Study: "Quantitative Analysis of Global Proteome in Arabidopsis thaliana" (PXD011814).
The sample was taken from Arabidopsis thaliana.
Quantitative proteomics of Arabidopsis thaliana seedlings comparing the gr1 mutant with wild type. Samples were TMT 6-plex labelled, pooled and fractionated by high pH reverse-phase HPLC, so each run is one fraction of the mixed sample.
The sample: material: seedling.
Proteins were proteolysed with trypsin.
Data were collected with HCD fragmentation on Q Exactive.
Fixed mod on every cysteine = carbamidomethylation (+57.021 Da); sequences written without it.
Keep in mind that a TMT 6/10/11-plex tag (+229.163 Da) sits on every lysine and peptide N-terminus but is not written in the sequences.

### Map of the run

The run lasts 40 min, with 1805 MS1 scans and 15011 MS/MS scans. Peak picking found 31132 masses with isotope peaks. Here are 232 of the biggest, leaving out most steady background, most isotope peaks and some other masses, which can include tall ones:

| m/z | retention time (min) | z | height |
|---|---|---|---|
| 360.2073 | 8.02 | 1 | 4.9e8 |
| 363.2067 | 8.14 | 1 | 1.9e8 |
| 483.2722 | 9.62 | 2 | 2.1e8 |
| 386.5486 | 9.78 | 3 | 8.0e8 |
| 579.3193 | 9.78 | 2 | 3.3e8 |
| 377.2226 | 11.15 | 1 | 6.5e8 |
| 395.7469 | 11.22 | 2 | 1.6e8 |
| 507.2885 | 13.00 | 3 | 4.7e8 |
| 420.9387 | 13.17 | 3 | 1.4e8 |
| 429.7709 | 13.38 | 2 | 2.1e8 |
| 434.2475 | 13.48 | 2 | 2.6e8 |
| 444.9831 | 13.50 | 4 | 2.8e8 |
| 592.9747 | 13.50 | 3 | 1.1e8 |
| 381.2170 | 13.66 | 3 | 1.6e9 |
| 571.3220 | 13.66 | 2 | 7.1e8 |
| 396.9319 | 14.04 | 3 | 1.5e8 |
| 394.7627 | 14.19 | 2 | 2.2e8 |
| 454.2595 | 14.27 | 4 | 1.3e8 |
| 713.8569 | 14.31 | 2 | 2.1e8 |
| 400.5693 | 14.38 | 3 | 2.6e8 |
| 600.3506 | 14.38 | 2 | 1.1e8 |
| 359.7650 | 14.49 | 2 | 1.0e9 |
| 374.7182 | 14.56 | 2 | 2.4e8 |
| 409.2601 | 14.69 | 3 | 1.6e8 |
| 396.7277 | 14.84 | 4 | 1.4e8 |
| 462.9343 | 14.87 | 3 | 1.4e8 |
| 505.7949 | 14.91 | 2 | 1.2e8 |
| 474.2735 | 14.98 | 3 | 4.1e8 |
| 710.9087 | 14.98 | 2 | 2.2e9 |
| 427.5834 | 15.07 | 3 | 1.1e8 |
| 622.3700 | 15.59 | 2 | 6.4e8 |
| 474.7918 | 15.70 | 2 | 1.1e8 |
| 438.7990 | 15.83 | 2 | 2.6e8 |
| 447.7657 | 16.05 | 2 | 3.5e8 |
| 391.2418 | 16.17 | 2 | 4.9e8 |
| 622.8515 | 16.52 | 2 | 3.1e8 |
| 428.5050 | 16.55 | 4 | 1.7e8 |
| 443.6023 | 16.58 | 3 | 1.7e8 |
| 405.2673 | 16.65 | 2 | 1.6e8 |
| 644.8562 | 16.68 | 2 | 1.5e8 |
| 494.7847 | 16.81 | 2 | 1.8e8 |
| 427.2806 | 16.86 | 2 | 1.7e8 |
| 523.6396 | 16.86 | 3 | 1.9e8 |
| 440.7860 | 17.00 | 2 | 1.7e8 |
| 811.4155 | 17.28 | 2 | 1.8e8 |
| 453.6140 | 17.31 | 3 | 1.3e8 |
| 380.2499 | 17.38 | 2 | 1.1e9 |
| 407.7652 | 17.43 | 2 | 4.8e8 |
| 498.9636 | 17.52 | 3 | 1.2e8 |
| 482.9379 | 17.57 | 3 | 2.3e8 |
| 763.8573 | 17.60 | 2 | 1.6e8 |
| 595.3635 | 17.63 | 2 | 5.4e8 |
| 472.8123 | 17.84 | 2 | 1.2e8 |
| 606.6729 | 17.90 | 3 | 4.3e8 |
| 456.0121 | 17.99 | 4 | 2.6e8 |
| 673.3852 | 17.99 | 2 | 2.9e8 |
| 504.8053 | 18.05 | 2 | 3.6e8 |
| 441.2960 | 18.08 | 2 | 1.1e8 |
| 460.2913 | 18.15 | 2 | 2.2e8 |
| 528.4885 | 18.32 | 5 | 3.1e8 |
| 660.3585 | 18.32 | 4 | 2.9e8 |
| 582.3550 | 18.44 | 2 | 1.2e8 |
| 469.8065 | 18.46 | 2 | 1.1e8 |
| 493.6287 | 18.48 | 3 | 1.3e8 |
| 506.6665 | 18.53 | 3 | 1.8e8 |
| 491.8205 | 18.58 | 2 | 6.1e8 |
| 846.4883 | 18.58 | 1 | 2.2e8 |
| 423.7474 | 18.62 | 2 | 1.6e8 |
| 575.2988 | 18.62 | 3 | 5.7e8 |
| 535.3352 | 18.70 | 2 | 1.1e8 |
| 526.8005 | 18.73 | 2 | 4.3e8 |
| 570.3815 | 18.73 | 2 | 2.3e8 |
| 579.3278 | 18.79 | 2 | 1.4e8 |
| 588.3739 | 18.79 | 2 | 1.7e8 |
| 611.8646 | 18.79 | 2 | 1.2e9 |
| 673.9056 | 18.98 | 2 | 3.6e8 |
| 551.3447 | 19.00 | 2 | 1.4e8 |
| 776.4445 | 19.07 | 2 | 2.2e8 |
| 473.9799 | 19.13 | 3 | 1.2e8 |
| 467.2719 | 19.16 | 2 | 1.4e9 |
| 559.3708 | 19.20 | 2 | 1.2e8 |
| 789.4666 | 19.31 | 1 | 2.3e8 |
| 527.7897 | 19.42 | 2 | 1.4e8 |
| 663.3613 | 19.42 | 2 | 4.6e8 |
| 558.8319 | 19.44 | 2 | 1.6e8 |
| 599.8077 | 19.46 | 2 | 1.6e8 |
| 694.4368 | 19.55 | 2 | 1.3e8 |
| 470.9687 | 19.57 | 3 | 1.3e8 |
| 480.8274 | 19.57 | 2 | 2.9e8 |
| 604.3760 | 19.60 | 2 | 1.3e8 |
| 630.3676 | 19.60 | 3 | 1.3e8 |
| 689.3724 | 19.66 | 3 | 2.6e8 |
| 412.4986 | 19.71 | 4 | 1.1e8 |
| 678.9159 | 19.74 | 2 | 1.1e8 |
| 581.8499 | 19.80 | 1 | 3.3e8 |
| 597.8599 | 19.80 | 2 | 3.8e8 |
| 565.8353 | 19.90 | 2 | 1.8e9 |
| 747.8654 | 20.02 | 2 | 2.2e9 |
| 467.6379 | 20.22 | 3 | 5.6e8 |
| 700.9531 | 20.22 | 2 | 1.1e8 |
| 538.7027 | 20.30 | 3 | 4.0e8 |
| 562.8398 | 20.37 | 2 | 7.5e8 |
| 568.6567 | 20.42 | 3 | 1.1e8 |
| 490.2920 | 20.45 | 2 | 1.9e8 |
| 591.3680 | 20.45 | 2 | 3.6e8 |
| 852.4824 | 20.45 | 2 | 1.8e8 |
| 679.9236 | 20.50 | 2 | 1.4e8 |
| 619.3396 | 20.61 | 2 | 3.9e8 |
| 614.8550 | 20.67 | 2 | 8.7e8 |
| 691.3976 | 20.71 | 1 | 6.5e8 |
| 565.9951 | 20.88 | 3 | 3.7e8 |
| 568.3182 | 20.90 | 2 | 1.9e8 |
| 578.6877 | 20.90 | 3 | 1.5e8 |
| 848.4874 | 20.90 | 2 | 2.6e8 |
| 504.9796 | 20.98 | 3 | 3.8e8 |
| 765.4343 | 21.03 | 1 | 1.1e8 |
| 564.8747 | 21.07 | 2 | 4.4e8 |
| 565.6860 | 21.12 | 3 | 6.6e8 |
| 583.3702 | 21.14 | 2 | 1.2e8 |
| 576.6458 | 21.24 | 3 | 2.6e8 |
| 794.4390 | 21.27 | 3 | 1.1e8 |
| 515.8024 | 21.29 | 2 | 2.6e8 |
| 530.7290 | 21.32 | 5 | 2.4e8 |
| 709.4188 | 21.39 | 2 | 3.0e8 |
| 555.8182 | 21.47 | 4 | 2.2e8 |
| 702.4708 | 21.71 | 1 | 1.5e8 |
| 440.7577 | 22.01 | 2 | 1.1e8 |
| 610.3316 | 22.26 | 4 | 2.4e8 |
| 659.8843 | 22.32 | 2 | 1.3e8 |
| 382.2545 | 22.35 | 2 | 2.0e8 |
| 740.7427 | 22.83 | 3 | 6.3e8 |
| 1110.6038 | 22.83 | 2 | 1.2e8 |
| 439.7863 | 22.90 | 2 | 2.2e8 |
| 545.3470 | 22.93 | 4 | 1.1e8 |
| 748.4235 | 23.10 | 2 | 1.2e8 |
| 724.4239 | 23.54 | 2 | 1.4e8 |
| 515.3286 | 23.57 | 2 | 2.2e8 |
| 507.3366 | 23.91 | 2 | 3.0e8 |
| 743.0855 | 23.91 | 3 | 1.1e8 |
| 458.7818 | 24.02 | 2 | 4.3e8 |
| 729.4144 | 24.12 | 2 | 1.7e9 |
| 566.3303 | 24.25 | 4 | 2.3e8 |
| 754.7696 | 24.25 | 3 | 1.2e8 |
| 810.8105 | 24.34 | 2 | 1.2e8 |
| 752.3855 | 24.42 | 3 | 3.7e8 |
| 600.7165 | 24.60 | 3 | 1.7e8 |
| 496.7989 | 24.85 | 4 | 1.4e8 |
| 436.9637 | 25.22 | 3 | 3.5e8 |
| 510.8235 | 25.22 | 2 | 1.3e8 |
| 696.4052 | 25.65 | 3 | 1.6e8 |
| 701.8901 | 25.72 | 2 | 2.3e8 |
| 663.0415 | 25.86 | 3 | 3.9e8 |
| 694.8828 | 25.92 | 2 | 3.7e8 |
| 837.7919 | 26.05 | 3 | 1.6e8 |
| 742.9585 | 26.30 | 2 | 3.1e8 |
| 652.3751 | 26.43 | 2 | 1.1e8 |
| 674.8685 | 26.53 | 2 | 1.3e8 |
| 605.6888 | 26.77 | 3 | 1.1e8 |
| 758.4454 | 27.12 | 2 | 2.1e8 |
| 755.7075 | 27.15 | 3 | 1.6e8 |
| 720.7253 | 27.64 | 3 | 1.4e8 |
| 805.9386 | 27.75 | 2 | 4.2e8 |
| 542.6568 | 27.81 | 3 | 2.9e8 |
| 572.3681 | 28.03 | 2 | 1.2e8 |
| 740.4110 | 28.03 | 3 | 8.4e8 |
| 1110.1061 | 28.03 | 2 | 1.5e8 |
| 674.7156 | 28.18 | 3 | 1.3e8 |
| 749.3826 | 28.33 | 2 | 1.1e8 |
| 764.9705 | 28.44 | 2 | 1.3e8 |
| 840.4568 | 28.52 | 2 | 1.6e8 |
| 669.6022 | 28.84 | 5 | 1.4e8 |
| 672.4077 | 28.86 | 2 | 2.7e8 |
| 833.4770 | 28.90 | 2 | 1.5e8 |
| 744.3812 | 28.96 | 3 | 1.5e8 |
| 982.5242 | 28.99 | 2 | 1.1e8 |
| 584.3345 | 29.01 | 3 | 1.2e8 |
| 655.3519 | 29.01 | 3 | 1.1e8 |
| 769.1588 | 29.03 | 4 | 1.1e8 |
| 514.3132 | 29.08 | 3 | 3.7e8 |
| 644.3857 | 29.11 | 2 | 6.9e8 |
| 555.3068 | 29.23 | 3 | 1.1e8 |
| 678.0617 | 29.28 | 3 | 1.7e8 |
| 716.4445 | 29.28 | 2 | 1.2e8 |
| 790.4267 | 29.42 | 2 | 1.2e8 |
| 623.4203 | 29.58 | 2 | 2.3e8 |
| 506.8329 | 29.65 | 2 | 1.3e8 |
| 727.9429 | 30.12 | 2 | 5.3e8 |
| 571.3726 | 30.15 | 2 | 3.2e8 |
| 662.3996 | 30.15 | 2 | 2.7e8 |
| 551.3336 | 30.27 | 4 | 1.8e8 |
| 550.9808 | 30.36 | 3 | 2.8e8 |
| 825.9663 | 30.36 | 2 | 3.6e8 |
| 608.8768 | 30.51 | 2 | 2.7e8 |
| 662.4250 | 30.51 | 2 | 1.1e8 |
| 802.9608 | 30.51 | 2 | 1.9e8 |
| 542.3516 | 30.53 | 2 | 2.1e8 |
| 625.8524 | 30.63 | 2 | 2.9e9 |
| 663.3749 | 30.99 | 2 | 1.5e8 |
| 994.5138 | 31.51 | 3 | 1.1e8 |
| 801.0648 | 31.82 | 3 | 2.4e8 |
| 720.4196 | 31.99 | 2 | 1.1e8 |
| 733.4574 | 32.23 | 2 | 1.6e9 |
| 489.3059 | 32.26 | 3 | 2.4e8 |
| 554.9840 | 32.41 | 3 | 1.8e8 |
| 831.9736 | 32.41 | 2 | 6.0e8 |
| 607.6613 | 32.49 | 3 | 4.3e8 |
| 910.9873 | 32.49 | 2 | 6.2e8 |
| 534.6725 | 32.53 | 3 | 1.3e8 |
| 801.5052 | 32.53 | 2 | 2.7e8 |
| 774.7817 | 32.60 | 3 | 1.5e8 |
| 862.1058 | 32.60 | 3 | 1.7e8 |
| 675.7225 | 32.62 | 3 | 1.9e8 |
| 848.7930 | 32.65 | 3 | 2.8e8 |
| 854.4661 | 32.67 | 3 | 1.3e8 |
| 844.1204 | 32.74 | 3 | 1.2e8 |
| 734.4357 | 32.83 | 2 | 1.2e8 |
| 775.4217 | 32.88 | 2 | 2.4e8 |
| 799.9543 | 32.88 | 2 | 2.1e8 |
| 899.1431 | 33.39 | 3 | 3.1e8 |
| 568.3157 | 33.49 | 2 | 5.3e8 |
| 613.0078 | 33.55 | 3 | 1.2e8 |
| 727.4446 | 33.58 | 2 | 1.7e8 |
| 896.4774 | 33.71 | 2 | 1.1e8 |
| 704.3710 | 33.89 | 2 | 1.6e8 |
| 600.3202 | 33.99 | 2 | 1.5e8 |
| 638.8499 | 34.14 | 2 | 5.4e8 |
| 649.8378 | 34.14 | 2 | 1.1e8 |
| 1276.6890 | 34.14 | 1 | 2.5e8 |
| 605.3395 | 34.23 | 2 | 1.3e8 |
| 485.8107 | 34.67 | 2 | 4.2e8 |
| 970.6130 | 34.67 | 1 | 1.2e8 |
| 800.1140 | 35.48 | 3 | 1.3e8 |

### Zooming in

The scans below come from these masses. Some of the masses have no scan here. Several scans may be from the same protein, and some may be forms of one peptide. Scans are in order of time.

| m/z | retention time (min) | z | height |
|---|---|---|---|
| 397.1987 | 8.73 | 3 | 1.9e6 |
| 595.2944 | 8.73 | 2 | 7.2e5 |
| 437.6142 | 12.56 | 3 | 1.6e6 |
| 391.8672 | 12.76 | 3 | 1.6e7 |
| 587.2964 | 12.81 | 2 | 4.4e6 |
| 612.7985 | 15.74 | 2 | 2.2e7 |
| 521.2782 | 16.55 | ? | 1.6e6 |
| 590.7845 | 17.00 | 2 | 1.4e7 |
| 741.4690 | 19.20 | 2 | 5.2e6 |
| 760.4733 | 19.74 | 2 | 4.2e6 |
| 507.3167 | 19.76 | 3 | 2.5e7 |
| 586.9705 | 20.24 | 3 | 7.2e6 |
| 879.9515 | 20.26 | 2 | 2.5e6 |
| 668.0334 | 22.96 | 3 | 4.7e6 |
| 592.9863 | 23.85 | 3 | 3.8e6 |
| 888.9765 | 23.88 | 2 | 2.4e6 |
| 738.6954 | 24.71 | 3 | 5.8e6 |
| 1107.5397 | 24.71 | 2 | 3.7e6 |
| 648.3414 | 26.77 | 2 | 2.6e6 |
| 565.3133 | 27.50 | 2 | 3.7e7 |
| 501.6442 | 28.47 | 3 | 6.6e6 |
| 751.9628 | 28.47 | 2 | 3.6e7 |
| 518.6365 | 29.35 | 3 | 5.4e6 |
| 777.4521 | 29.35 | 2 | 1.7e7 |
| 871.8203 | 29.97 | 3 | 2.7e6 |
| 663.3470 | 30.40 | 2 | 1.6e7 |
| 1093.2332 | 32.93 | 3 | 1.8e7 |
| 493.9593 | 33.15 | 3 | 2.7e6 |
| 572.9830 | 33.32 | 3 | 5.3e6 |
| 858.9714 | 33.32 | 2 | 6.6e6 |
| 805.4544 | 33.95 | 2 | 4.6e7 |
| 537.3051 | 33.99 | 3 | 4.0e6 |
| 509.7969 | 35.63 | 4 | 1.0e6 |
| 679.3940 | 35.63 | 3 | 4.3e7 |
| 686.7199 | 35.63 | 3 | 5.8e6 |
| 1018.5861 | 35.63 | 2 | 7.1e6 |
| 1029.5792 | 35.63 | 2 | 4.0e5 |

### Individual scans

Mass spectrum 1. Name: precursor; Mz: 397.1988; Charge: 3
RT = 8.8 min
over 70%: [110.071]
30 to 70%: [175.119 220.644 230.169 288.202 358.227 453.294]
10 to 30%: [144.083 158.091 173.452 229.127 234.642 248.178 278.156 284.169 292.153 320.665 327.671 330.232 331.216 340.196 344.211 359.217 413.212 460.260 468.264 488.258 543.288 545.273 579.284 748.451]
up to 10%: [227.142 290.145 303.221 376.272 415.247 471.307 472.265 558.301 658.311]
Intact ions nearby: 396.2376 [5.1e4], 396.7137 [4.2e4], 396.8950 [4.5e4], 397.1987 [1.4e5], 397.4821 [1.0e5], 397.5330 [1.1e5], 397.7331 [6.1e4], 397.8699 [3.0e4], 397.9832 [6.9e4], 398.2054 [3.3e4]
What it could be:
  THDGM[Oxidation]DLR: firm, 99%
What each peak is: 175.119: y1, 288.202: y2, 331.216: b1, 234.642: b2(2+), 292.153: b3(2+), 320.665: b4(2+), 158.091: y1-17, 543.288: y5-64, 658.311: y6-64, 303.221: a1, 110.071: imm. H, 230.169: whole tag

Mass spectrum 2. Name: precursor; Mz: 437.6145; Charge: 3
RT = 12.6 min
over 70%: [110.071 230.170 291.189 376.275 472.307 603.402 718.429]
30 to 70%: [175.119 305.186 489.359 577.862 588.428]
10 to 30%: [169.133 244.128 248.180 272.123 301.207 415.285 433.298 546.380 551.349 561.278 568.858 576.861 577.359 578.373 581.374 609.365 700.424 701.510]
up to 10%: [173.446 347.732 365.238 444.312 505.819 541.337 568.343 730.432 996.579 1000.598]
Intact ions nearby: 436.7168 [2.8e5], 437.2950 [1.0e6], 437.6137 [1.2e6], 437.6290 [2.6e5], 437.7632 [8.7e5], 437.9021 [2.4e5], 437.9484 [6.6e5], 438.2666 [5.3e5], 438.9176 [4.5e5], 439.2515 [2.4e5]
What it could be: no peptide assigned

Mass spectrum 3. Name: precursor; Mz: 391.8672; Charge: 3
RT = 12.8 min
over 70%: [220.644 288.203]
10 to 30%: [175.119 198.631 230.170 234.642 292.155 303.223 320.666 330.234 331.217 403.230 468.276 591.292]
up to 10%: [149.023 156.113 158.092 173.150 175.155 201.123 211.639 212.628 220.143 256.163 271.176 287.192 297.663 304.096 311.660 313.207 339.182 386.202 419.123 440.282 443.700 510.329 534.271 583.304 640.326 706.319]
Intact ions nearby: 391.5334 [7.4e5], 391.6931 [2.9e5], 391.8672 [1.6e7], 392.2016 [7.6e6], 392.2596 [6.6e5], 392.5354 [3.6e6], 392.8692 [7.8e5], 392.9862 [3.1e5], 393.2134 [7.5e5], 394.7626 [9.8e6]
Against scan 1, this peptide measures about 15.99 Da lighter. The peaks in common include that scan's b1, b2(2+), b3(2+), b4(2+), y1 and y2.
What it could be:
  THDGMDLR: firm, 99%
What each peak is: 175.119: y1, 288.203: y2, 403.230: y3, 534.271: y4, 591.292: y5, 706.319: y6, 331.217: b1, 468.276: b2, 234.642: b2(2+), 583.304: b3, 292.155: b3(2+), 640.326: b4, 320.666: b4(2+), 443.700: b6(2+), 158.092: y1-17, 271.176: y2-17, 386.202: y3-17, 311.660: b4-18(2+), 303.223: a1, 440.282: a2, 304.096: internal-DGM, 419.123: internal-DGMD, 230.170: whole tag

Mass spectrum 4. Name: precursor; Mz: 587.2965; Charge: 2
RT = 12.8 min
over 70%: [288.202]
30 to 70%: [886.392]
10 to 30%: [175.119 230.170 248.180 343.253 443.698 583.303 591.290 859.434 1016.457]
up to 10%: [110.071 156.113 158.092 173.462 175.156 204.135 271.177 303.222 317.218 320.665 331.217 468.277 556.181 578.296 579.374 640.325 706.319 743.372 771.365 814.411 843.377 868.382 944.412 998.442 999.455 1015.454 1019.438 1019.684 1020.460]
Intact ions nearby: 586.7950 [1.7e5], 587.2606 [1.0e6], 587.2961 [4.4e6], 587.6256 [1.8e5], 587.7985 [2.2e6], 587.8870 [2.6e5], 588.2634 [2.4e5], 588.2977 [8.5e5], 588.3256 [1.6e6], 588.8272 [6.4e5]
The same neutral mass as scan 3, in a different charge state and at about the same time. Shared peaks include that scan's b3, b4, b4(2+), b6(2+), y1, y2, y5 and y6.
What it could be:
  THDGMDLR: firm, 99%
What each peak is: 175.119: y1, 288.202: y2, 591.290: y5, 706.319: y6, 843.377: y7, 331.217: b1, 468.277: b2, 583.303: b3, 640.325: b4, 320.665: b4(2+), 771.365: b5, 886.392: b6, 443.698: b6(2+), 158.092: y1-17, 271.177: y2-17, 868.382: b6-18, 303.222: a1, 743.372: a5, 578.296: precursor-18(2+), 110.071: imm. H, 230.170: whole tag

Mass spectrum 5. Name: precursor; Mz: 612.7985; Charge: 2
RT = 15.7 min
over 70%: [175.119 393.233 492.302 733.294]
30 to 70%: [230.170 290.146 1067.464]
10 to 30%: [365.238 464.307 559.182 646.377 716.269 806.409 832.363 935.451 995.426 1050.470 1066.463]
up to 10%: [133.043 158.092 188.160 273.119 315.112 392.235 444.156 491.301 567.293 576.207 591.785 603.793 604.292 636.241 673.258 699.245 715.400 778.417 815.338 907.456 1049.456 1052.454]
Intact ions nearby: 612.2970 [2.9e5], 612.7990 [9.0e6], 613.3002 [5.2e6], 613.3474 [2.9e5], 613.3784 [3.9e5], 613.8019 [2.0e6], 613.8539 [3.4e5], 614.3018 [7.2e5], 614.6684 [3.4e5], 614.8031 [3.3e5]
What it could be:
  YVPGCEDR: firm, 99%
What each peak is: 175.119: y1, 290.146: y2, 636.241: y5, 733.294: y6, 832.363: y7, 393.233: b1, 492.302: b2, 646.377: b4, 806.409: b5, 935.451: b6, 1050.470: b7, 158.092: y1-17, 273.119: y2-17, 716.269: y6-17, 815.338: y7-17, 365.238: a1, 464.307: a2, 778.417: a5, 907.456: a6, 603.793: precursor-18(2+), 315.112: internal-PGC, 444.156: internal-PGCE, 559.182: internal-PGCED, 133.043: imm. C(cam), 230.170: whole tag, 604.292: precursor-18(2+)+i

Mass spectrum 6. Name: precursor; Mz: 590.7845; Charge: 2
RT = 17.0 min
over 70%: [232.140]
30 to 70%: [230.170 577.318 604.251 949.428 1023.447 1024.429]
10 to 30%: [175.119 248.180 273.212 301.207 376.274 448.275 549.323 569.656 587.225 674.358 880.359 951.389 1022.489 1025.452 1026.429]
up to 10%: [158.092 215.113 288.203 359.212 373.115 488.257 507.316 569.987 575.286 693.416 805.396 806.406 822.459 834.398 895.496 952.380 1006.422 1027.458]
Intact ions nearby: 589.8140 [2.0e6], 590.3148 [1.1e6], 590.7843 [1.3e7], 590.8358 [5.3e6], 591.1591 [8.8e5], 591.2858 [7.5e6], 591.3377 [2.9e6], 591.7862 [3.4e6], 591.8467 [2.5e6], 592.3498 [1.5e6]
What it could be:
  AFEPCDGR: firm, 99%
What each peak is: 175.119: y1, 232.140: y2, 604.251: y5, 880.359: y7, 301.207: b1, 448.275: b2, 577.318: b3, 834.398: b5, 949.428: b6, 158.092: y1-17, 215.113: y2-17, 587.225: y5-17, 273.212: a1, 549.323: a3, 806.406: a5, 373.115: internal-PCD, 230.170: whole tag

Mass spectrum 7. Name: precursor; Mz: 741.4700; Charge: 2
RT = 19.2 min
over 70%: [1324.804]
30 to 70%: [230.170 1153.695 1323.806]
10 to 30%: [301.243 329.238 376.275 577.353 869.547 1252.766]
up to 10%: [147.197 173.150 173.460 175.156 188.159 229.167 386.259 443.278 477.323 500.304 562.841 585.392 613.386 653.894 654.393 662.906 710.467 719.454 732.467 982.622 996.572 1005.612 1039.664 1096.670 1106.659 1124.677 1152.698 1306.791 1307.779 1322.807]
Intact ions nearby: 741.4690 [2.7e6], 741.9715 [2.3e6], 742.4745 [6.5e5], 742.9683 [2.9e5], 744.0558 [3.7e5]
What it could be: not identified

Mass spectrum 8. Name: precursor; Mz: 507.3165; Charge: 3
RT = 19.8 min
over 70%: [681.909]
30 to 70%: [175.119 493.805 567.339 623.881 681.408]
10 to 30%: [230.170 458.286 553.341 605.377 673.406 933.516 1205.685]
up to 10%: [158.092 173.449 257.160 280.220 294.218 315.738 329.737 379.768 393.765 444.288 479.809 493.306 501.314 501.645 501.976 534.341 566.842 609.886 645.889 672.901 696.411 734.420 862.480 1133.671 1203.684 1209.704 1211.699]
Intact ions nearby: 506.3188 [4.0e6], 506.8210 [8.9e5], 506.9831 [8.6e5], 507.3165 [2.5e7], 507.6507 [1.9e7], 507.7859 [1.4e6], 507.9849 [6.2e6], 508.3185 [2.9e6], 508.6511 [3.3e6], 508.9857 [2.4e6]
What it could be:
  KAQEAFLVR: firm, 99%
What each peak is: 175.119: y1, 534.341: y4, 605.377: y5, 734.420: y6, 862.480: y7, 933.516: y8, 294.218: b1(2+), 329.737: b2(2+), 393.765: b3(2+), 458.286: b4(2+), 493.805: b5(2+), 1133.671: b6, 567.339: b6(2+), 623.881: b7(2+), 158.092: y1-17, 257.160: y2-17, 501.314: precursor-18(3+), 501.645: precursor-17(3+), 230.170: whole tag, 501.976: precursor-17(3+)+i

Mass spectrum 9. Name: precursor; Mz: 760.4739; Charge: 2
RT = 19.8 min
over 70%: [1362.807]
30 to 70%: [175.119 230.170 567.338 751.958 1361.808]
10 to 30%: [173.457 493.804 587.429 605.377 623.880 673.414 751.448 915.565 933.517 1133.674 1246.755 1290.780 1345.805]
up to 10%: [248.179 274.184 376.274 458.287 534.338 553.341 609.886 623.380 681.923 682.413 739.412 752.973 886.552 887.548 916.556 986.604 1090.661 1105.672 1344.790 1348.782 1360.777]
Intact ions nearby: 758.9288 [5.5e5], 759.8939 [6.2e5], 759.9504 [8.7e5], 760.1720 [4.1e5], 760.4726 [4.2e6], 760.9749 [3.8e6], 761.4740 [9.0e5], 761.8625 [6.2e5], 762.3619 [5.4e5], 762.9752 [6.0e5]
The same neutral mass as scan 8, at another charge and at about the same time. The peaks in common include scan 8's b5(2+), b6, b6(2+), b7(2+), y1, y4, y5 and y8.
What it could be:
  KAQEAFLVR: firm, 98%
What each peak is: 175.119: y1, 274.184: y2, 534.338: y4, 605.377: y5, 933.517: y8, 587.429: b1, 915.565: b4, 458.287: b4(2+), 986.604: b5, 493.804: b5(2+), 1133.674: b6, 567.338: b6(2+), 1246.755: b7, 623.880: b7(2+), 673.414: b8(2+), 1105.672: a6, 751.958: precursor-17(2+), 230.170: whole tag

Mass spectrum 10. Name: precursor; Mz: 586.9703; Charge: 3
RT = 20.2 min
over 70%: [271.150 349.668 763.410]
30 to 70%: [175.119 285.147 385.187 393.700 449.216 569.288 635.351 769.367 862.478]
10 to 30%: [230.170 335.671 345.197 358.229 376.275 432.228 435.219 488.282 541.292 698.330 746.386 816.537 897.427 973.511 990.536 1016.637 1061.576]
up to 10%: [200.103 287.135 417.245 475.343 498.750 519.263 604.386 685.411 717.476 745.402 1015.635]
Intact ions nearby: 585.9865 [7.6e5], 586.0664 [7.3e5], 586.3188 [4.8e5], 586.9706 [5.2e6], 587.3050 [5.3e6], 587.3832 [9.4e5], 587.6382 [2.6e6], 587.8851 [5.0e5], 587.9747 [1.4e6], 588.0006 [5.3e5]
What it could be:
  DSHEAQVQFALER: firm, 99%
What each peak is: 175.119: y1, 417.245: y3, 488.282: y4, 635.351: y5, 763.410: y6, 862.478: y7, 990.536: y8, 1061.576: y9, 345.197: b1, 432.228: b2, 569.288: b3, 285.147: b3(2+), 698.330: b4, 349.668: b4(2+), 769.367: b5, 385.187: b5(2+), 897.427: b6, 449.216: b6(2+), 498.750: b7(2+), 287.135: y2-17, 745.402: y6-18, 746.386: y6-17, 973.511: y8-17, 541.292: a3, 200.103: internal-AQ, 230.170: whole tag

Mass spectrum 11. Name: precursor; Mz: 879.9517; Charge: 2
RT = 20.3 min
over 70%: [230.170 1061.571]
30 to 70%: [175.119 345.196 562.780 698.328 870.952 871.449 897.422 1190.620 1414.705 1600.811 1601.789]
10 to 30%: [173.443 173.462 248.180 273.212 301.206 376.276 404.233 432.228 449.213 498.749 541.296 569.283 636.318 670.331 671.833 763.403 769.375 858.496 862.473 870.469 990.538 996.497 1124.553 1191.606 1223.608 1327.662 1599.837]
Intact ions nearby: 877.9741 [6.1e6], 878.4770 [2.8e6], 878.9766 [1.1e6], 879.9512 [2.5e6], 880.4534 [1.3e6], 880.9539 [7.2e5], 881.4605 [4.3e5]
Same neutral mass as scan 10, in a different charge state and at about the same time. Shared peaks include scan 10's b6, b6(2+), b7(2+), y1, y6, y7, y8 and y9.
What it could be:
  DSHEAQVQFALER: firm, 99%
What each peak is: 175.119: y1, 763.403: y6, 862.473: y7, 990.538: y8, 1061.571: y9, 1190.620: y10, 1327.662: y11, 1414.705: y12, 345.196: b1, 432.228: b2, 569.283: b3, 698.328: b4, 769.375: b5, 897.422: b6, 449.213: b6(2+), 996.497: b7, 498.749: b7(2+), 1124.553: b8, 562.780: b8(2+), 636.318: b9(2+), 671.833: b10(2+), 404.233: a2, 541.296: a3, 670.331: a4, 870.952: precursor-18(2+), 871.449: precursor-17(2+), 230.170: whole tag

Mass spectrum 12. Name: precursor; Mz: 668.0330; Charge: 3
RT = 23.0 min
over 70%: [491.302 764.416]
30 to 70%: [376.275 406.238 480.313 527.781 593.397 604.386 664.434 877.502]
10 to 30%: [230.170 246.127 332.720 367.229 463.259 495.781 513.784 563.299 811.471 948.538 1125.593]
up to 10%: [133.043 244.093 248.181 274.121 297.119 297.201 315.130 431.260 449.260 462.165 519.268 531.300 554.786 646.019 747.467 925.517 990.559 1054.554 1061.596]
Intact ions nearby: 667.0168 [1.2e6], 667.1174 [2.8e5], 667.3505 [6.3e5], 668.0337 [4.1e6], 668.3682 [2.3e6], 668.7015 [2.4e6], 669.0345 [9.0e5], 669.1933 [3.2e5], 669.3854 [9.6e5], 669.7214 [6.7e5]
What it could be:
  HLLAM[Oxidation]NEAICIDK: firm, 99%
What each peak is: 376.275: y1, 491.302: y2, 604.386: y3, 764.416: y4, 877.502: y5, 948.538: y6, 367.229: b1, 480.313: b2, 593.397: b3, 297.201: b3(2+), 664.434: b4, 332.720: b4(2+), 811.471: b5, 406.238: b5(2+), 925.517: b6, 463.259: b6(2+), 1054.554: b7, 527.781: b7(2+), 1125.593: b8, 563.299: b8(2+), 747.467: b5-64, 990.559: b7-64, 519.268: b7-17(2+), 1061.596: b8-64, 554.786: b8-17(2+), 244.093: internal-NE, 246.127: internal-IC-28, 274.121: internal-IC, 297.119: internal-NEA-18, 315.130: internal-NEA, 462.165: internal-AM[Oxidation]NE, 133.043: imm. C(cam), 230.170: whole tag

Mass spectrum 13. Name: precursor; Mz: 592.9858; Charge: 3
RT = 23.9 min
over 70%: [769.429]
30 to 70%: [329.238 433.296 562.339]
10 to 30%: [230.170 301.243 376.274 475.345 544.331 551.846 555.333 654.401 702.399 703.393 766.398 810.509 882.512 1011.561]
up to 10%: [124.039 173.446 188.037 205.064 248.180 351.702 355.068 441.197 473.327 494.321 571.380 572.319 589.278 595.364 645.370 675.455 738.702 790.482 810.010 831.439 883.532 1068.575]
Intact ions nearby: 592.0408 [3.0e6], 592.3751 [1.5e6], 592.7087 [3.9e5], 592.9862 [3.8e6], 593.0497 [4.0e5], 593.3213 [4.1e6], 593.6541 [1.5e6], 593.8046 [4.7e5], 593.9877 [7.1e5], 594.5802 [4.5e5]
What it could be:
  VPEVDLEGM[Oxidation]EGK: firm, 99%
What each peak is: 376.274: y1, 433.296: y2, 562.339: y3, 766.398: y5, 329.238: b1, 555.333: b3, 654.401: b4, 769.429: b5, 882.512: b6, 1011.561: b7, 1068.575: b8, 544.331: y3-18, 702.399: y5-64, 831.439: y6-64, 301.243: a1, 205.064: internal-GM[Oxidation], 441.197: internal-PEVD, 230.170: whole tag

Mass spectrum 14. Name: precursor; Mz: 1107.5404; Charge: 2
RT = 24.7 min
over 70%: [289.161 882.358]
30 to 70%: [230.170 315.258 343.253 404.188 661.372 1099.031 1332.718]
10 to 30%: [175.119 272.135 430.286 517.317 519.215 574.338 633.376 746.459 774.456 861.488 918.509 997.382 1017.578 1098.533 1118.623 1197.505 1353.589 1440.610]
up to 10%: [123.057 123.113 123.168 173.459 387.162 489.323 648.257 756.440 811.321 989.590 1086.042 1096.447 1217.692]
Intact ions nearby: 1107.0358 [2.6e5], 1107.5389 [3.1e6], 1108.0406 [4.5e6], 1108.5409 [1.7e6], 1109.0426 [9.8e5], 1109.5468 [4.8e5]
What it could be:
  ISSGSISGVTVDAYEDDNR: firm, 99%
What each peak is: 175.119: y1, 289.161: y2, 404.188: y3, 519.215: y4, 648.257: y5, 811.321: y6, 882.358: y7, 997.382: y8, 1096.447: y9, 1197.505: y10, 1353.589: y12, 1440.610: y13, 343.253: b1, 430.286: b2, 517.317: b3, 574.338: b4, 661.372: b5, 774.456: b6, 861.488: b7, 918.509: b8, 1017.578: b9, 1118.623: b10, 1217.692: b11, 1332.718: b12, 272.135: y2-17, 387.162: y3-17, 756.440: b6-18, 315.258: a1, 489.323: a3, 633.376: a5, 746.459: a6, 1098.533: precursor-18(2+), 1099.031: precursor-17(2+), 230.170: whole tag

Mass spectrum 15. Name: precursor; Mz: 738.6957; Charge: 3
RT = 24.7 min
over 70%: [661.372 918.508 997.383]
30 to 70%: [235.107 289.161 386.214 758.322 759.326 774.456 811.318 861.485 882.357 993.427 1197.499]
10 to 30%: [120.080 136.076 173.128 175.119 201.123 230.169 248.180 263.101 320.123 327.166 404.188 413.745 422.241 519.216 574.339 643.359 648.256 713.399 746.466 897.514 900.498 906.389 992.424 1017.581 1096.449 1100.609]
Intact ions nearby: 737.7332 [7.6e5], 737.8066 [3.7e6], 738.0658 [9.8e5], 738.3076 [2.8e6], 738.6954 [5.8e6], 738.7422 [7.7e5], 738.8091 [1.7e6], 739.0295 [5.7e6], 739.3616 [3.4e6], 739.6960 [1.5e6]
Same neutral mass as scan 14, at another charge and at about the same time. The peaks in common include that scan's y3, y4, y5, y6, y7, y8, y9 and y10.
What it could be:
  ISSGSISGVTVDAYEDDNR: firm, 99%
What each peak is: 175.119: y1, 289.161: y2, 404.188: y3, 519.216: y4, 648.256: y5, 811.318: y6, 882.357: y7, 997.383: y8, 1096.449: y9, 1197.499: y10, 574.339: b4, 661.372: b5, 774.456: b6, 861.485: b7, 918.508: b8, 1017.581: b9, 643.359: b5-18, 900.498: b8-18, 1100.609: b10-18, 173.128: internal-SI-28, 201.123: internal-SI, 235.107: internal-AY, 136.076: imm. Y, 230.169: whole tag

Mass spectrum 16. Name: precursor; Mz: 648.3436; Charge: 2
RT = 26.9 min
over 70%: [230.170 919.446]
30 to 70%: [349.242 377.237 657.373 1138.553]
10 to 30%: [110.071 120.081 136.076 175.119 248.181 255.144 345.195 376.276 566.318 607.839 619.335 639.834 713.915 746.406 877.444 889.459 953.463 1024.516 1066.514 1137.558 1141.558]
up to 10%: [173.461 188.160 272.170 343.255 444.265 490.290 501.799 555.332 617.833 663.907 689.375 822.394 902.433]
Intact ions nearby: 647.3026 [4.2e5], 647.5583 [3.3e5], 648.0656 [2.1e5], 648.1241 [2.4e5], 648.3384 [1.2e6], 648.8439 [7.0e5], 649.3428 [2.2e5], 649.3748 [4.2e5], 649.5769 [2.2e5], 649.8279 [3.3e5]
What it could be:
  FPGGGTMFPR: good, 85%
What each peak is: 175.119: y1, 272.170: y2, 822.394: y8, 919.446: y9, 377.237: b1, 746.406: b6, 877.444: b7, 1024.516: b8, 255.144: y2-17, 902.433: y9-17, 349.242: a1, 639.834: precursor-17(2+), 120.081: imm. F, 230.170: whole tag

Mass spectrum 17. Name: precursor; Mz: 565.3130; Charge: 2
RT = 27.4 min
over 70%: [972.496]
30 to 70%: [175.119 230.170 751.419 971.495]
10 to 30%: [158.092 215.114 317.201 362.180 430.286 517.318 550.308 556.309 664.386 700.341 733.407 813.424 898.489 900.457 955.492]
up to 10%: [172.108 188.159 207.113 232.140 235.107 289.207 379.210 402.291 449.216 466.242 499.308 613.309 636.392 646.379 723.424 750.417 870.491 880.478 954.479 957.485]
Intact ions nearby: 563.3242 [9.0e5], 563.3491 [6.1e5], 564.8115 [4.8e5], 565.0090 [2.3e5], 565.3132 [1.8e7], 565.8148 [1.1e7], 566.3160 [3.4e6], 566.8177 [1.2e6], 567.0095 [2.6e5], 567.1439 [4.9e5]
What it could be:
  SLSFSFGR: firm, 99%
What each peak is: 175.119: y1, 232.140: y2, 379.210: y3, 466.242: y4, 613.309: y5, 700.341: y6, 813.424: y7, 317.201: b1, 430.286: b2, 517.318: b3, 664.386: b4, 751.419: b5, 898.489: b6, 158.092: y1-17, 215.114: y2-17, 362.180: y3-17, 449.216: y4-17, 499.308: b3-18, 646.379: b4-18, 733.407: b5-18, 880.478: b6-18, 289.207: a1, 402.291: a2, 636.392: a4, 723.424: a5, 870.491: a6, 556.309: precursor-18(2+), 207.113: internal-SF-28, 235.107: internal-SF, 230.170: whole tag

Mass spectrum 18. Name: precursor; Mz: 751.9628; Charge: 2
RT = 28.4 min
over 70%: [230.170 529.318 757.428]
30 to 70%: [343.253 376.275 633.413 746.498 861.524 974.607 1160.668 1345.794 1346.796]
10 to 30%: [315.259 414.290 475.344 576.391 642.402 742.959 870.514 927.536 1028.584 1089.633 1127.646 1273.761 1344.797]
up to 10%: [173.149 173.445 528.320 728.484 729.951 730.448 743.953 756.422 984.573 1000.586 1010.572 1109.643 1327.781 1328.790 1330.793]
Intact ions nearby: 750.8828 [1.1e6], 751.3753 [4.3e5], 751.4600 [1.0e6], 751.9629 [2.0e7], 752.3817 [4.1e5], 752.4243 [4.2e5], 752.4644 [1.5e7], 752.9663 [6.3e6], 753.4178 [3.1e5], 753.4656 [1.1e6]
What it could be:
  LADIDIGTVK: firm, 99%
What each peak is: 376.275: y1, 475.344: y2, 576.391: y3, 633.413: y4, 746.498: y5, 861.524: y6, 974.607: y7, 1089.633: y8, 1160.668: y9, 343.253: b1, 414.290: b2, 529.318: b3, 642.402: b4, 757.428: b5, 870.514: b6, 927.536: b7, 1028.584: b8, 1127.646: b9, 728.484: y5-18, 1010.572: b8-18, 1109.643: b9-18, 315.259: a1, 1000.586: a8, 742.959: precursor-18(2+), 230.170: whole tag

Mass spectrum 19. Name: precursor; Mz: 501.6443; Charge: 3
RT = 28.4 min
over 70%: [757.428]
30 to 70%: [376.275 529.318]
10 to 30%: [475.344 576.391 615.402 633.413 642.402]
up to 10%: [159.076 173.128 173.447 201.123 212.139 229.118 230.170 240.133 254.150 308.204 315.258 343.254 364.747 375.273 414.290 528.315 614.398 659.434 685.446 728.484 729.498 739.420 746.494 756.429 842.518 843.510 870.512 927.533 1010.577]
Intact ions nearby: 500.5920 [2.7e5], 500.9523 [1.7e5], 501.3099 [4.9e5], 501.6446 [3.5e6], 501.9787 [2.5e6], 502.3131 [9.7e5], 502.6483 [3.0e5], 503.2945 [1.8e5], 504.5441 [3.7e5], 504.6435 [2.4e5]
Same neutral mass as scan 18, at another charge and at about the same time. Recurring here: that scan's b5, b6, b7, y1, y2, y3, y4 and y5.
What it could be:
  LADIDIGTVK: firm, 99%
What each peak is: 376.275: y1, 475.344: y2, 576.391: y3, 633.413: y4, 746.494: y5, 343.254: b1, 414.290: b2, 529.318: b3, 642.402: b4, 757.428: b5, 870.512: b6, 927.533: b7, 615.402: y4-18, 308.204: y4-18(2+), 728.484: y5-18, 364.747: y5-18(2+), 843.510: y6-18, 739.420: b5-18, 1010.577: b8-18, 315.258: a1, 842.518: a6, 159.076: internal-GT, 173.128: internal-TV-28, 201.123: internal-TV, 229.118: internal-DI, 230.170: whole tag

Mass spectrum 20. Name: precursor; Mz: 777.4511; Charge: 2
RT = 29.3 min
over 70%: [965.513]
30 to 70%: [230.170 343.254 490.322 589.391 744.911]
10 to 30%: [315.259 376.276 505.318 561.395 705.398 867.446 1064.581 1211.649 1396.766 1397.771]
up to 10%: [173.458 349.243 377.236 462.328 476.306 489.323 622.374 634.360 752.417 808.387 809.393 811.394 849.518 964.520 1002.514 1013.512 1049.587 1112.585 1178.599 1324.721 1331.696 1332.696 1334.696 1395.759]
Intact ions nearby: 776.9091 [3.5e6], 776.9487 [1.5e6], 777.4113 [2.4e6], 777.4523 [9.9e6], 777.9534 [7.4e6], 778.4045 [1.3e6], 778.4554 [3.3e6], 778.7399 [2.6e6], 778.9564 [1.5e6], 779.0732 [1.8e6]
What it could be:
  LFVPYAEEK: firm, 99%
What each peak is: 376.276: y1, 505.318: y2, 634.360: y3, 705.398: y4, 965.513: y6, 1064.581: y7, 1211.649: y8, 343.254: b1, 490.322: b2, 589.391: b3, 1049.587: b7, 315.259: a1, 462.328: a2, 561.395: a3, 230.170: whole tag

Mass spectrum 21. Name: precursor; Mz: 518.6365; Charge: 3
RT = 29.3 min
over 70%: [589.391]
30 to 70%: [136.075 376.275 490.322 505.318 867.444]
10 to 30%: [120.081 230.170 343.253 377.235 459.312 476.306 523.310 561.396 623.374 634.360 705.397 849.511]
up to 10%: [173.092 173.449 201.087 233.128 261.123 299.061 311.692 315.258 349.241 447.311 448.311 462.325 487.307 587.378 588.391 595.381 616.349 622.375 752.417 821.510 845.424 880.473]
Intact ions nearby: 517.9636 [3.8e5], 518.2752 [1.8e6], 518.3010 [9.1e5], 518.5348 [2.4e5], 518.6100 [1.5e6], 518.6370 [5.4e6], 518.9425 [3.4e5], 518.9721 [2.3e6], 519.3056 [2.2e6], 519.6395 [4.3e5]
The same neutral mass as scan 20, in a different charge state and at about the same time. Shared peaks include scan 20's b1, b2, b3, y1, y2, y3 and y4.
What it could be:
  LFVPYAEEK: firm, 99%
What each peak is: 376.275: y1, 505.318: y2, 634.360: y3, 705.397: y4, 343.253: b1, 490.322: b2, 589.391: b3, 849.511: b5, 487.307: y2-18, 616.349: y3-18, 315.258: a1, 462.325: a2, 561.396: a3, 821.510: a5, 173.092: internal-AE-28, 201.087: internal-AE, 233.128: internal-PY-28, 261.123: internal-PY, 120.081: imm. F, 136.075: imm. Y, 230.170: whole tag

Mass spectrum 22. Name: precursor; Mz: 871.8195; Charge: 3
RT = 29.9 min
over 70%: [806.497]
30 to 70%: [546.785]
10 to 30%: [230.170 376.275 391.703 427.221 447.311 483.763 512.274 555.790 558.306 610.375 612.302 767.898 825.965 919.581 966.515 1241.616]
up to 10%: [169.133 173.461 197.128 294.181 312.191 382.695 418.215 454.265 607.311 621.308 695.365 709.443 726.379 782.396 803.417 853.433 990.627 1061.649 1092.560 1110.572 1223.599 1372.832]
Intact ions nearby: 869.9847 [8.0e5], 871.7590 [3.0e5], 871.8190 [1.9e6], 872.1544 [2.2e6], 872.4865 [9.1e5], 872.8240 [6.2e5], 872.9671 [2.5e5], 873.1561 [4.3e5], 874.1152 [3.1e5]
What it could be:
  NVDHSAIGSMPLTAALPVYAK: firm, 99%
What each peak is: 376.275: y1, 447.311: y2, 610.375: y3, 709.443: y4, 806.497: y5, 919.581: y6, 990.627: y7, 1061.649: y8, 1372.832: y11, 558.306: b3, 695.365: b4, 782.396: b5, 391.703: b5(2+), 853.433: b6, 427.221: b6(2+), 966.515: b7, 483.763: b7(2+), 512.274: b8(2+), 1110.572: b9, 555.790: b9(2+), 1241.616: b10, 621.308: b10(2+), 726.379: b12(2+), 382.695: b5-18(2+), 418.215: b6-18(2+), 1092.560: b9-18, 546.785: b9-18(2+), 1223.599: b10-18, 612.302: b10-18(2+), 767.898: b13-18(2+), 803.417: b14-18(2+), 169.133: internal-PV-28, 197.128: internal-PV, 294.181: internal-PLT-18, 312.191: internal-PLT, 454.265: internal-PLTAA, 230.170: whole tag

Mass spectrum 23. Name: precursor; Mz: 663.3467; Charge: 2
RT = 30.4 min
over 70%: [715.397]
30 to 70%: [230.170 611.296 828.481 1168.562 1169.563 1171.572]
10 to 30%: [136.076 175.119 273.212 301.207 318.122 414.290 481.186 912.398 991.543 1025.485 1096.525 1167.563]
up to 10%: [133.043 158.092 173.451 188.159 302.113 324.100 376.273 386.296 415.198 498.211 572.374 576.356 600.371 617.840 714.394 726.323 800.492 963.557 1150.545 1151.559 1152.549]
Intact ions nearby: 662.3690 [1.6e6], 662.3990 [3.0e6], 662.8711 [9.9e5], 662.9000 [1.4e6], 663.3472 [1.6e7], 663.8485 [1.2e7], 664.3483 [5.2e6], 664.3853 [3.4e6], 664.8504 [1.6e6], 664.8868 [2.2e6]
What it could be:
  ALWDIYCR: firm, 99%
What each peak is: 175.119: y1, 498.211: y3, 611.296: y4, 726.323: y5, 912.398: y6, 1025.485: y7, 301.207: b1, 414.290: b2, 600.371: b3, 715.397: b4, 828.481: b5, 991.543: b6, 158.092: y1-17, 318.122: y2-17, 481.186: y3-17, 273.212: a1, 386.296: a2, 572.374: a3, 302.113: internal-WD, 324.100: internal-YC, 415.198: internal-LWD, 133.043: imm. C(cam), 136.076: imm. Y, 230.170: whole tag

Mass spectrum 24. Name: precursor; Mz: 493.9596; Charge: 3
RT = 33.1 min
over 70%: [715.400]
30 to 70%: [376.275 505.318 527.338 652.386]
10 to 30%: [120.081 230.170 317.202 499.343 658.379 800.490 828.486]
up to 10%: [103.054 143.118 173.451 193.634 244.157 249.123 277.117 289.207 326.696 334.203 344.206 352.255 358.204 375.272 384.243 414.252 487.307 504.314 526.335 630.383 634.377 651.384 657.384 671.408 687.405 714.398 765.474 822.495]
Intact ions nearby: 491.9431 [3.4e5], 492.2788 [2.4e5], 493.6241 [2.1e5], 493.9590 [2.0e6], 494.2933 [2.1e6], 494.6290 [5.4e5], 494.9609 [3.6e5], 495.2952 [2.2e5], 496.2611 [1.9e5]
What it could be:
  SPLMGIFEK: good, 95%
What each peak is: 376.275: y1, 505.318: y2, 652.386: y3, 326.696: y3(2+), 765.474: y4, 822.495: y5, 317.202: b1, 414.252: b2, 527.338: b3, 658.379: b4, 715.400: b5, 828.486: b6, 487.307: y2-18, 244.157: y2-18(2+), 634.377: y3-18, 289.207: a1, 499.343: a3, 630.383: a4, 687.405: a5, 800.490: a6, 249.123: internal-FE-28, 277.117: internal-FE, 120.081: imm. F, 230.170: whole tag

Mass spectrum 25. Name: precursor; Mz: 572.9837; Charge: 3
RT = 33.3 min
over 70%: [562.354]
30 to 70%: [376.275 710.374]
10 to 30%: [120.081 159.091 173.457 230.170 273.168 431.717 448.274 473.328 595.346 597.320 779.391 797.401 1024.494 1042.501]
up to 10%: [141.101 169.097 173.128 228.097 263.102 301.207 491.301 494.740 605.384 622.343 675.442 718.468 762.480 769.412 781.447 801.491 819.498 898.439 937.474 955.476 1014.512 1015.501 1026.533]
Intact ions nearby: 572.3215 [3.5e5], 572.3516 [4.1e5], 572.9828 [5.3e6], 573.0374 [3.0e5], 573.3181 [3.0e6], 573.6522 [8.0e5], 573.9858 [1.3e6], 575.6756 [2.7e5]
What it could be:
  AFFDSTGSLWK: firm, 99%
What each peak is: 376.275: y1, 562.354: y2, 675.442: y3, 762.480: y4, 819.498: y5, 301.207: b1, 448.274: b2, 595.346: b3, 710.374: b4, 797.401: b5, 898.439: b6, 955.476: b7, 1042.501: b8, 273.168: y2-17(2+), 801.491: y5-18, 779.391: b5-18, 937.474: b7-18, 1024.494: b8-18, 769.412: a5, 1014.512: a8, 263.102: internal-FD, 120.081: imm. F, 159.091: imm. W, 230.170: whole tag

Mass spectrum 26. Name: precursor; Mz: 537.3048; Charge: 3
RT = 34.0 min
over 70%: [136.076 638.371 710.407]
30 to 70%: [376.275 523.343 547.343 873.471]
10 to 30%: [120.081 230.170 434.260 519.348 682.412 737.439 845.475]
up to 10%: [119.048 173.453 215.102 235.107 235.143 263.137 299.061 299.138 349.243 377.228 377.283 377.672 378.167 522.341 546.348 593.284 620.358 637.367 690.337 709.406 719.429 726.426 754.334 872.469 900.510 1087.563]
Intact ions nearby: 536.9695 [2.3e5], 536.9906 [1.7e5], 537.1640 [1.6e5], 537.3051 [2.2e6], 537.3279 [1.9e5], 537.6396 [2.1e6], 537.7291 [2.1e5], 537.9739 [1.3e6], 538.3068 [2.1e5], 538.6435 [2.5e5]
What it could be:
  FGLYYVDFK: firm, 99%
What each peak is: 376.275: y1, 523.343: y2, 638.371: y3, 737.439: y4, 900.510: y5, 434.260: b2, 547.343: b3, 710.407: b4, 873.471: b5, 1087.563: b7, 620.358: y3-18, 719.429: y4-18, 349.243: a1, 519.348: a3, 682.412: a4, 845.475: a5, 215.102: internal-VD, 235.143: internal-YV-28, 263.137: internal-YV, 378.167: internal-YVD, 120.081: imm. F, 136.076: imm. Y, 230.170: whole tag

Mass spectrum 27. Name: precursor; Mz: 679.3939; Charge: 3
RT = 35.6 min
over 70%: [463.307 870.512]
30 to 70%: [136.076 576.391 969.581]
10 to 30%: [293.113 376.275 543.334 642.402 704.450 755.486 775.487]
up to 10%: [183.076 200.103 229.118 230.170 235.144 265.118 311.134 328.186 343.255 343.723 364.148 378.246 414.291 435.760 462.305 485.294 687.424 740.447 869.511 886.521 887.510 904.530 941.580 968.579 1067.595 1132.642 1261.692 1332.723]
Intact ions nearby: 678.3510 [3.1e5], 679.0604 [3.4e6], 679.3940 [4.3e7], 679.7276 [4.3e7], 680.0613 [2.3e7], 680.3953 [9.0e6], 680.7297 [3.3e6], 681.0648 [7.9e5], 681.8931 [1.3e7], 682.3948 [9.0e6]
What it could be:
  LAEVLDVYEAQLSK: firm, 99%
What each peak is: 376.275: y1, 463.307: y2, 576.391: y3, 704.450: y4, 775.487: y5, 904.530: y6, 1067.595: y7, 343.255: b1, 414.291: b2, 543.334: b3, 642.402: b4, 755.486: b5, 870.512: b6, 969.581: b7, 1132.642: b8, 1261.692: b9, 1332.723: b10, 687.424: y4-17, 343.723: y4-18(2+), 886.521: y6-18, 887.510: y6-17, 941.580: a7, 200.103: internal-AQ, 229.118: internal-EV, 265.118: internal-YE-28, 293.113: internal-YE, 328.186: internal-VLD, 364.148: internal-YEA, 136.076: imm. Y, 230.170: whole tag

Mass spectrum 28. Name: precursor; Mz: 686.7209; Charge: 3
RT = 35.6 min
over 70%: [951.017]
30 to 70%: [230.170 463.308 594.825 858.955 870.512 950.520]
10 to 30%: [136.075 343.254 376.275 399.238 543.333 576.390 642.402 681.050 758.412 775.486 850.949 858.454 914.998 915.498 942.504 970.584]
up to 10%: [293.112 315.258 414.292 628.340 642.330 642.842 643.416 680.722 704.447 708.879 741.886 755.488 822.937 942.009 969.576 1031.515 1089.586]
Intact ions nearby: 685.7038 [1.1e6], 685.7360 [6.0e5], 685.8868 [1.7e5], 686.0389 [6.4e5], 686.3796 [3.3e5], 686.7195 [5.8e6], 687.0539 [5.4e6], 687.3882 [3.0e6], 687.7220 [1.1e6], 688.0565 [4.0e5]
Compared with scan 27, this peptide measures about 21.98 Da heavier. The peaks in common include that scan's b5, b6, b7, y1, y2, y3, y4 and y5.
What it could be:
  LAEVLDVYEAQLSK + a sodium ion in place of a proton (+21.982 Da) (site open): good, 90%
What each peak is: 376.275: y1, 463.308: y2, 576.390: y3, 704.447: y4, 775.486: y5, 594.825: y8(2+), 708.879: y10(2+), 758.412: y11(2+), 822.937: y12(2+), 858.454: y13(2+), 343.254: b1, 414.292: b2, 543.333: b3, 642.402: b4, 755.488: b5, 870.512: b6, 969.576: b7, 315.258: a1, 680.722: precursor-18(3+), 681.050: precursor-17(3+), 136.075: imm. Y, 230.170: whole tag, 858.955: y13(2+)+i

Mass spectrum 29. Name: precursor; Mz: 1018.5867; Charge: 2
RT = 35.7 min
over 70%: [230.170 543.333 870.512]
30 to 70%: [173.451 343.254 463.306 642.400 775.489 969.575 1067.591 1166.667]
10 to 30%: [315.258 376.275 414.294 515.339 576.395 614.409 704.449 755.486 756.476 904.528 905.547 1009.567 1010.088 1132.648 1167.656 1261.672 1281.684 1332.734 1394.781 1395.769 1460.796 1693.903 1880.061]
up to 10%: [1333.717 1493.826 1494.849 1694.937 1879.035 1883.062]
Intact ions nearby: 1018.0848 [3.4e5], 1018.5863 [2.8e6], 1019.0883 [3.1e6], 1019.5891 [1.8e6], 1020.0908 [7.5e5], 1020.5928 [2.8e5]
The same neutral mass as scan 27, in a different charge state and at about the same time. Shared peaks include that scan's b10, y1, y2, y3, y4, y5, y6 and y7.
What it could be:
  LAEVLDVYEAQLSK: firm, 99%
What each peak is: 376.275: y1, 463.306: y2, 576.395: y3, 704.449: y4, 775.489: y5, 904.528: y6, 1067.591: y7, 1166.667: y8, 1281.684: y9, 1394.781: y10, 1493.826: y11, 1693.903: y13, 343.254: b1, 414.294: b2, 543.333: b3, 642.400: b4, 755.486: b5, 870.512: b6, 969.575: b7, 1132.648: b8, 1261.672: b9, 1332.734: b10, 1460.796: b11, 315.258: a1, 515.339: a3, 614.409: a4, 1009.567: precursor-18(2+), 1010.088: precursor-17(2+), 230.170: whole tag

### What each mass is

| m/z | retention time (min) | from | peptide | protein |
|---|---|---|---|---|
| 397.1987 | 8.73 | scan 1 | THDGM[Oxidation]DLR | GDI1 |
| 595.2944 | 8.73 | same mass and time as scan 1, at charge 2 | THDGM[Oxidation]DLR | GDI1 |
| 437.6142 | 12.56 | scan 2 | unassigned | - |
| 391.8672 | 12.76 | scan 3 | THDGMDLR | GDI1 |
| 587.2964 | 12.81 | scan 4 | THDGMDLR | GDI1 |
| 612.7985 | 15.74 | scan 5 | YVPGCEDR | BGLU21 |
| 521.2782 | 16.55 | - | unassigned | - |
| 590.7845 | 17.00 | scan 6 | AFEPCDGR | At1g26850 |
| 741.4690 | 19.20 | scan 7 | unassigned | - |
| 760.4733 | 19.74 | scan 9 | KAQEAFLVR | FBA6 |
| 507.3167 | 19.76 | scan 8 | KAQEAFLVR | FBA6 |
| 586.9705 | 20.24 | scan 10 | DSHEAQVQFALER | At1g26850 |
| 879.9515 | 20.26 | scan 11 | DSHEAQVQFALER | At1g26850 |
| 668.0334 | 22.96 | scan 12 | HLLAM[Oxidation]NEAICIDK | BGLU21 (or a close relative) |
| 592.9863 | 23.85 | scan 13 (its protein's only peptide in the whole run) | VPEVDLEGM[Oxidation]EGK | FTRA1 (rests on one peptide) |
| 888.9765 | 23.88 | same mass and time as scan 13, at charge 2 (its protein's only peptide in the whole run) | VPEVDLEGM[Oxidation]EGK | FTRA1 (rests on one peptide) |
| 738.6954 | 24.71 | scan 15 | ISSGSISGVTVDAYEDDNR | At1g26850 |
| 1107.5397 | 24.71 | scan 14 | ISSGSISGVTVDAYEDDNR | At1g26850 |
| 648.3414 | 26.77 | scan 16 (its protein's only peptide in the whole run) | FPGGGTMFPR | At1g33170 (or a close relative) (rests on one peptide) |
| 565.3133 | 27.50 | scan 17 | SLSFSFGR | FBA6 (or a close relative) |
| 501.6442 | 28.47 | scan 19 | LADIDIGTVK | PNSB1 |
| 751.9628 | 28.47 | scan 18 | LADIDIGTVK | PNSB1 |
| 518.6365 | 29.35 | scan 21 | LFVPYAEEK | PNSB1 |
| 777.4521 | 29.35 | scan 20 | LFVPYAEEK | PNSB1 |
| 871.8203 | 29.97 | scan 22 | NVDHSAIGSMPLTAALPVYAK | BGLU21 |
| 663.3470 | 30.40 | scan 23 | ALWDIYCR | BGLU21 (or a close relative) |
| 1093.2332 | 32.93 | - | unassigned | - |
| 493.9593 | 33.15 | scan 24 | SPLMGIFEK | GDI1 (or a close relative) |
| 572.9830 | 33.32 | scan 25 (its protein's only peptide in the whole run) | AFFDSTGSLWK | At4g36750 (rests on one peptide) |
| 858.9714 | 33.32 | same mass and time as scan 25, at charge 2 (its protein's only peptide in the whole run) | AFFDSTGSLWK | At4g36750 (rests on one peptide) |
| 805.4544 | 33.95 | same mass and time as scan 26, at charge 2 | FGLYYVDFK | BGLU21 (or a close relative) |
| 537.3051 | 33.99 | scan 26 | FGLYYVDFK | BGLU21 (or a close relative) |
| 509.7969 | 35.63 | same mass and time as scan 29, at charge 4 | LAEVLDVYEAQLSK | GSTF10 |
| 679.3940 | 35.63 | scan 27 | LAEVLDVYEAQLSK | GSTF10 |
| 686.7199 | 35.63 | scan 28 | LAEVLDVYEAQLSK plus a sodium ion in place of a proton (+21.982 Da), site not determined | GSTF10 |
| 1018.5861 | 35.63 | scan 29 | LAEVLDVYEAQLSK | GSTF10 |
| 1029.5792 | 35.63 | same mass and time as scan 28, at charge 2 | LAEVLDVYEAQLSK plus a sodium ion in place of a proton (+21.982 Da), site not determined | GSTF10 |

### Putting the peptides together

- Scans 1, 3, 4 and 24: 2 peptides of Guanosine nucleotide diphosphate dissociation inhibitor 1 (GDI1, Q96254). These scans cover residues 128-136 and 156-163 of its 445 residues. 1 of the peptides could also come from a close relative.
- Scans 5, 12, 22, 23 and 26: 5 peptides of Beta-glucosidase 21 (BGLU21, Q9C525). These scans cover residues 68-75, 226-233, 376-396, 447-459 and 484-492 of its 524 residues. 3 of the peptides could also come from a close relative.
- Scans 6, 10, 11, 14 and 15: 3 peptides of Probable methyltransferase PMT2 (At1g26850, B9DFI7). These scans cover residues 85-92, 239-251 and 425-443 of its 616 residues.
- Scans 8, 9 and 17: 2 peptides of Fructose-bisphosphate aldolase 6, cytosolic (FBA6, Q9SJQ9). These scans cover residues 291-298 and 317-325 of its 358 residues. 1 of the peptides could also come from a close relative.
- Scans 18, 19, 20 and 21: 2 peptides of Photosynthetic NDH subunit of subcomplex B 1, chloroplastic (PNSB1, Q9S9N6). These scans cover residues 418-426 and 439-448 of its 461 residues.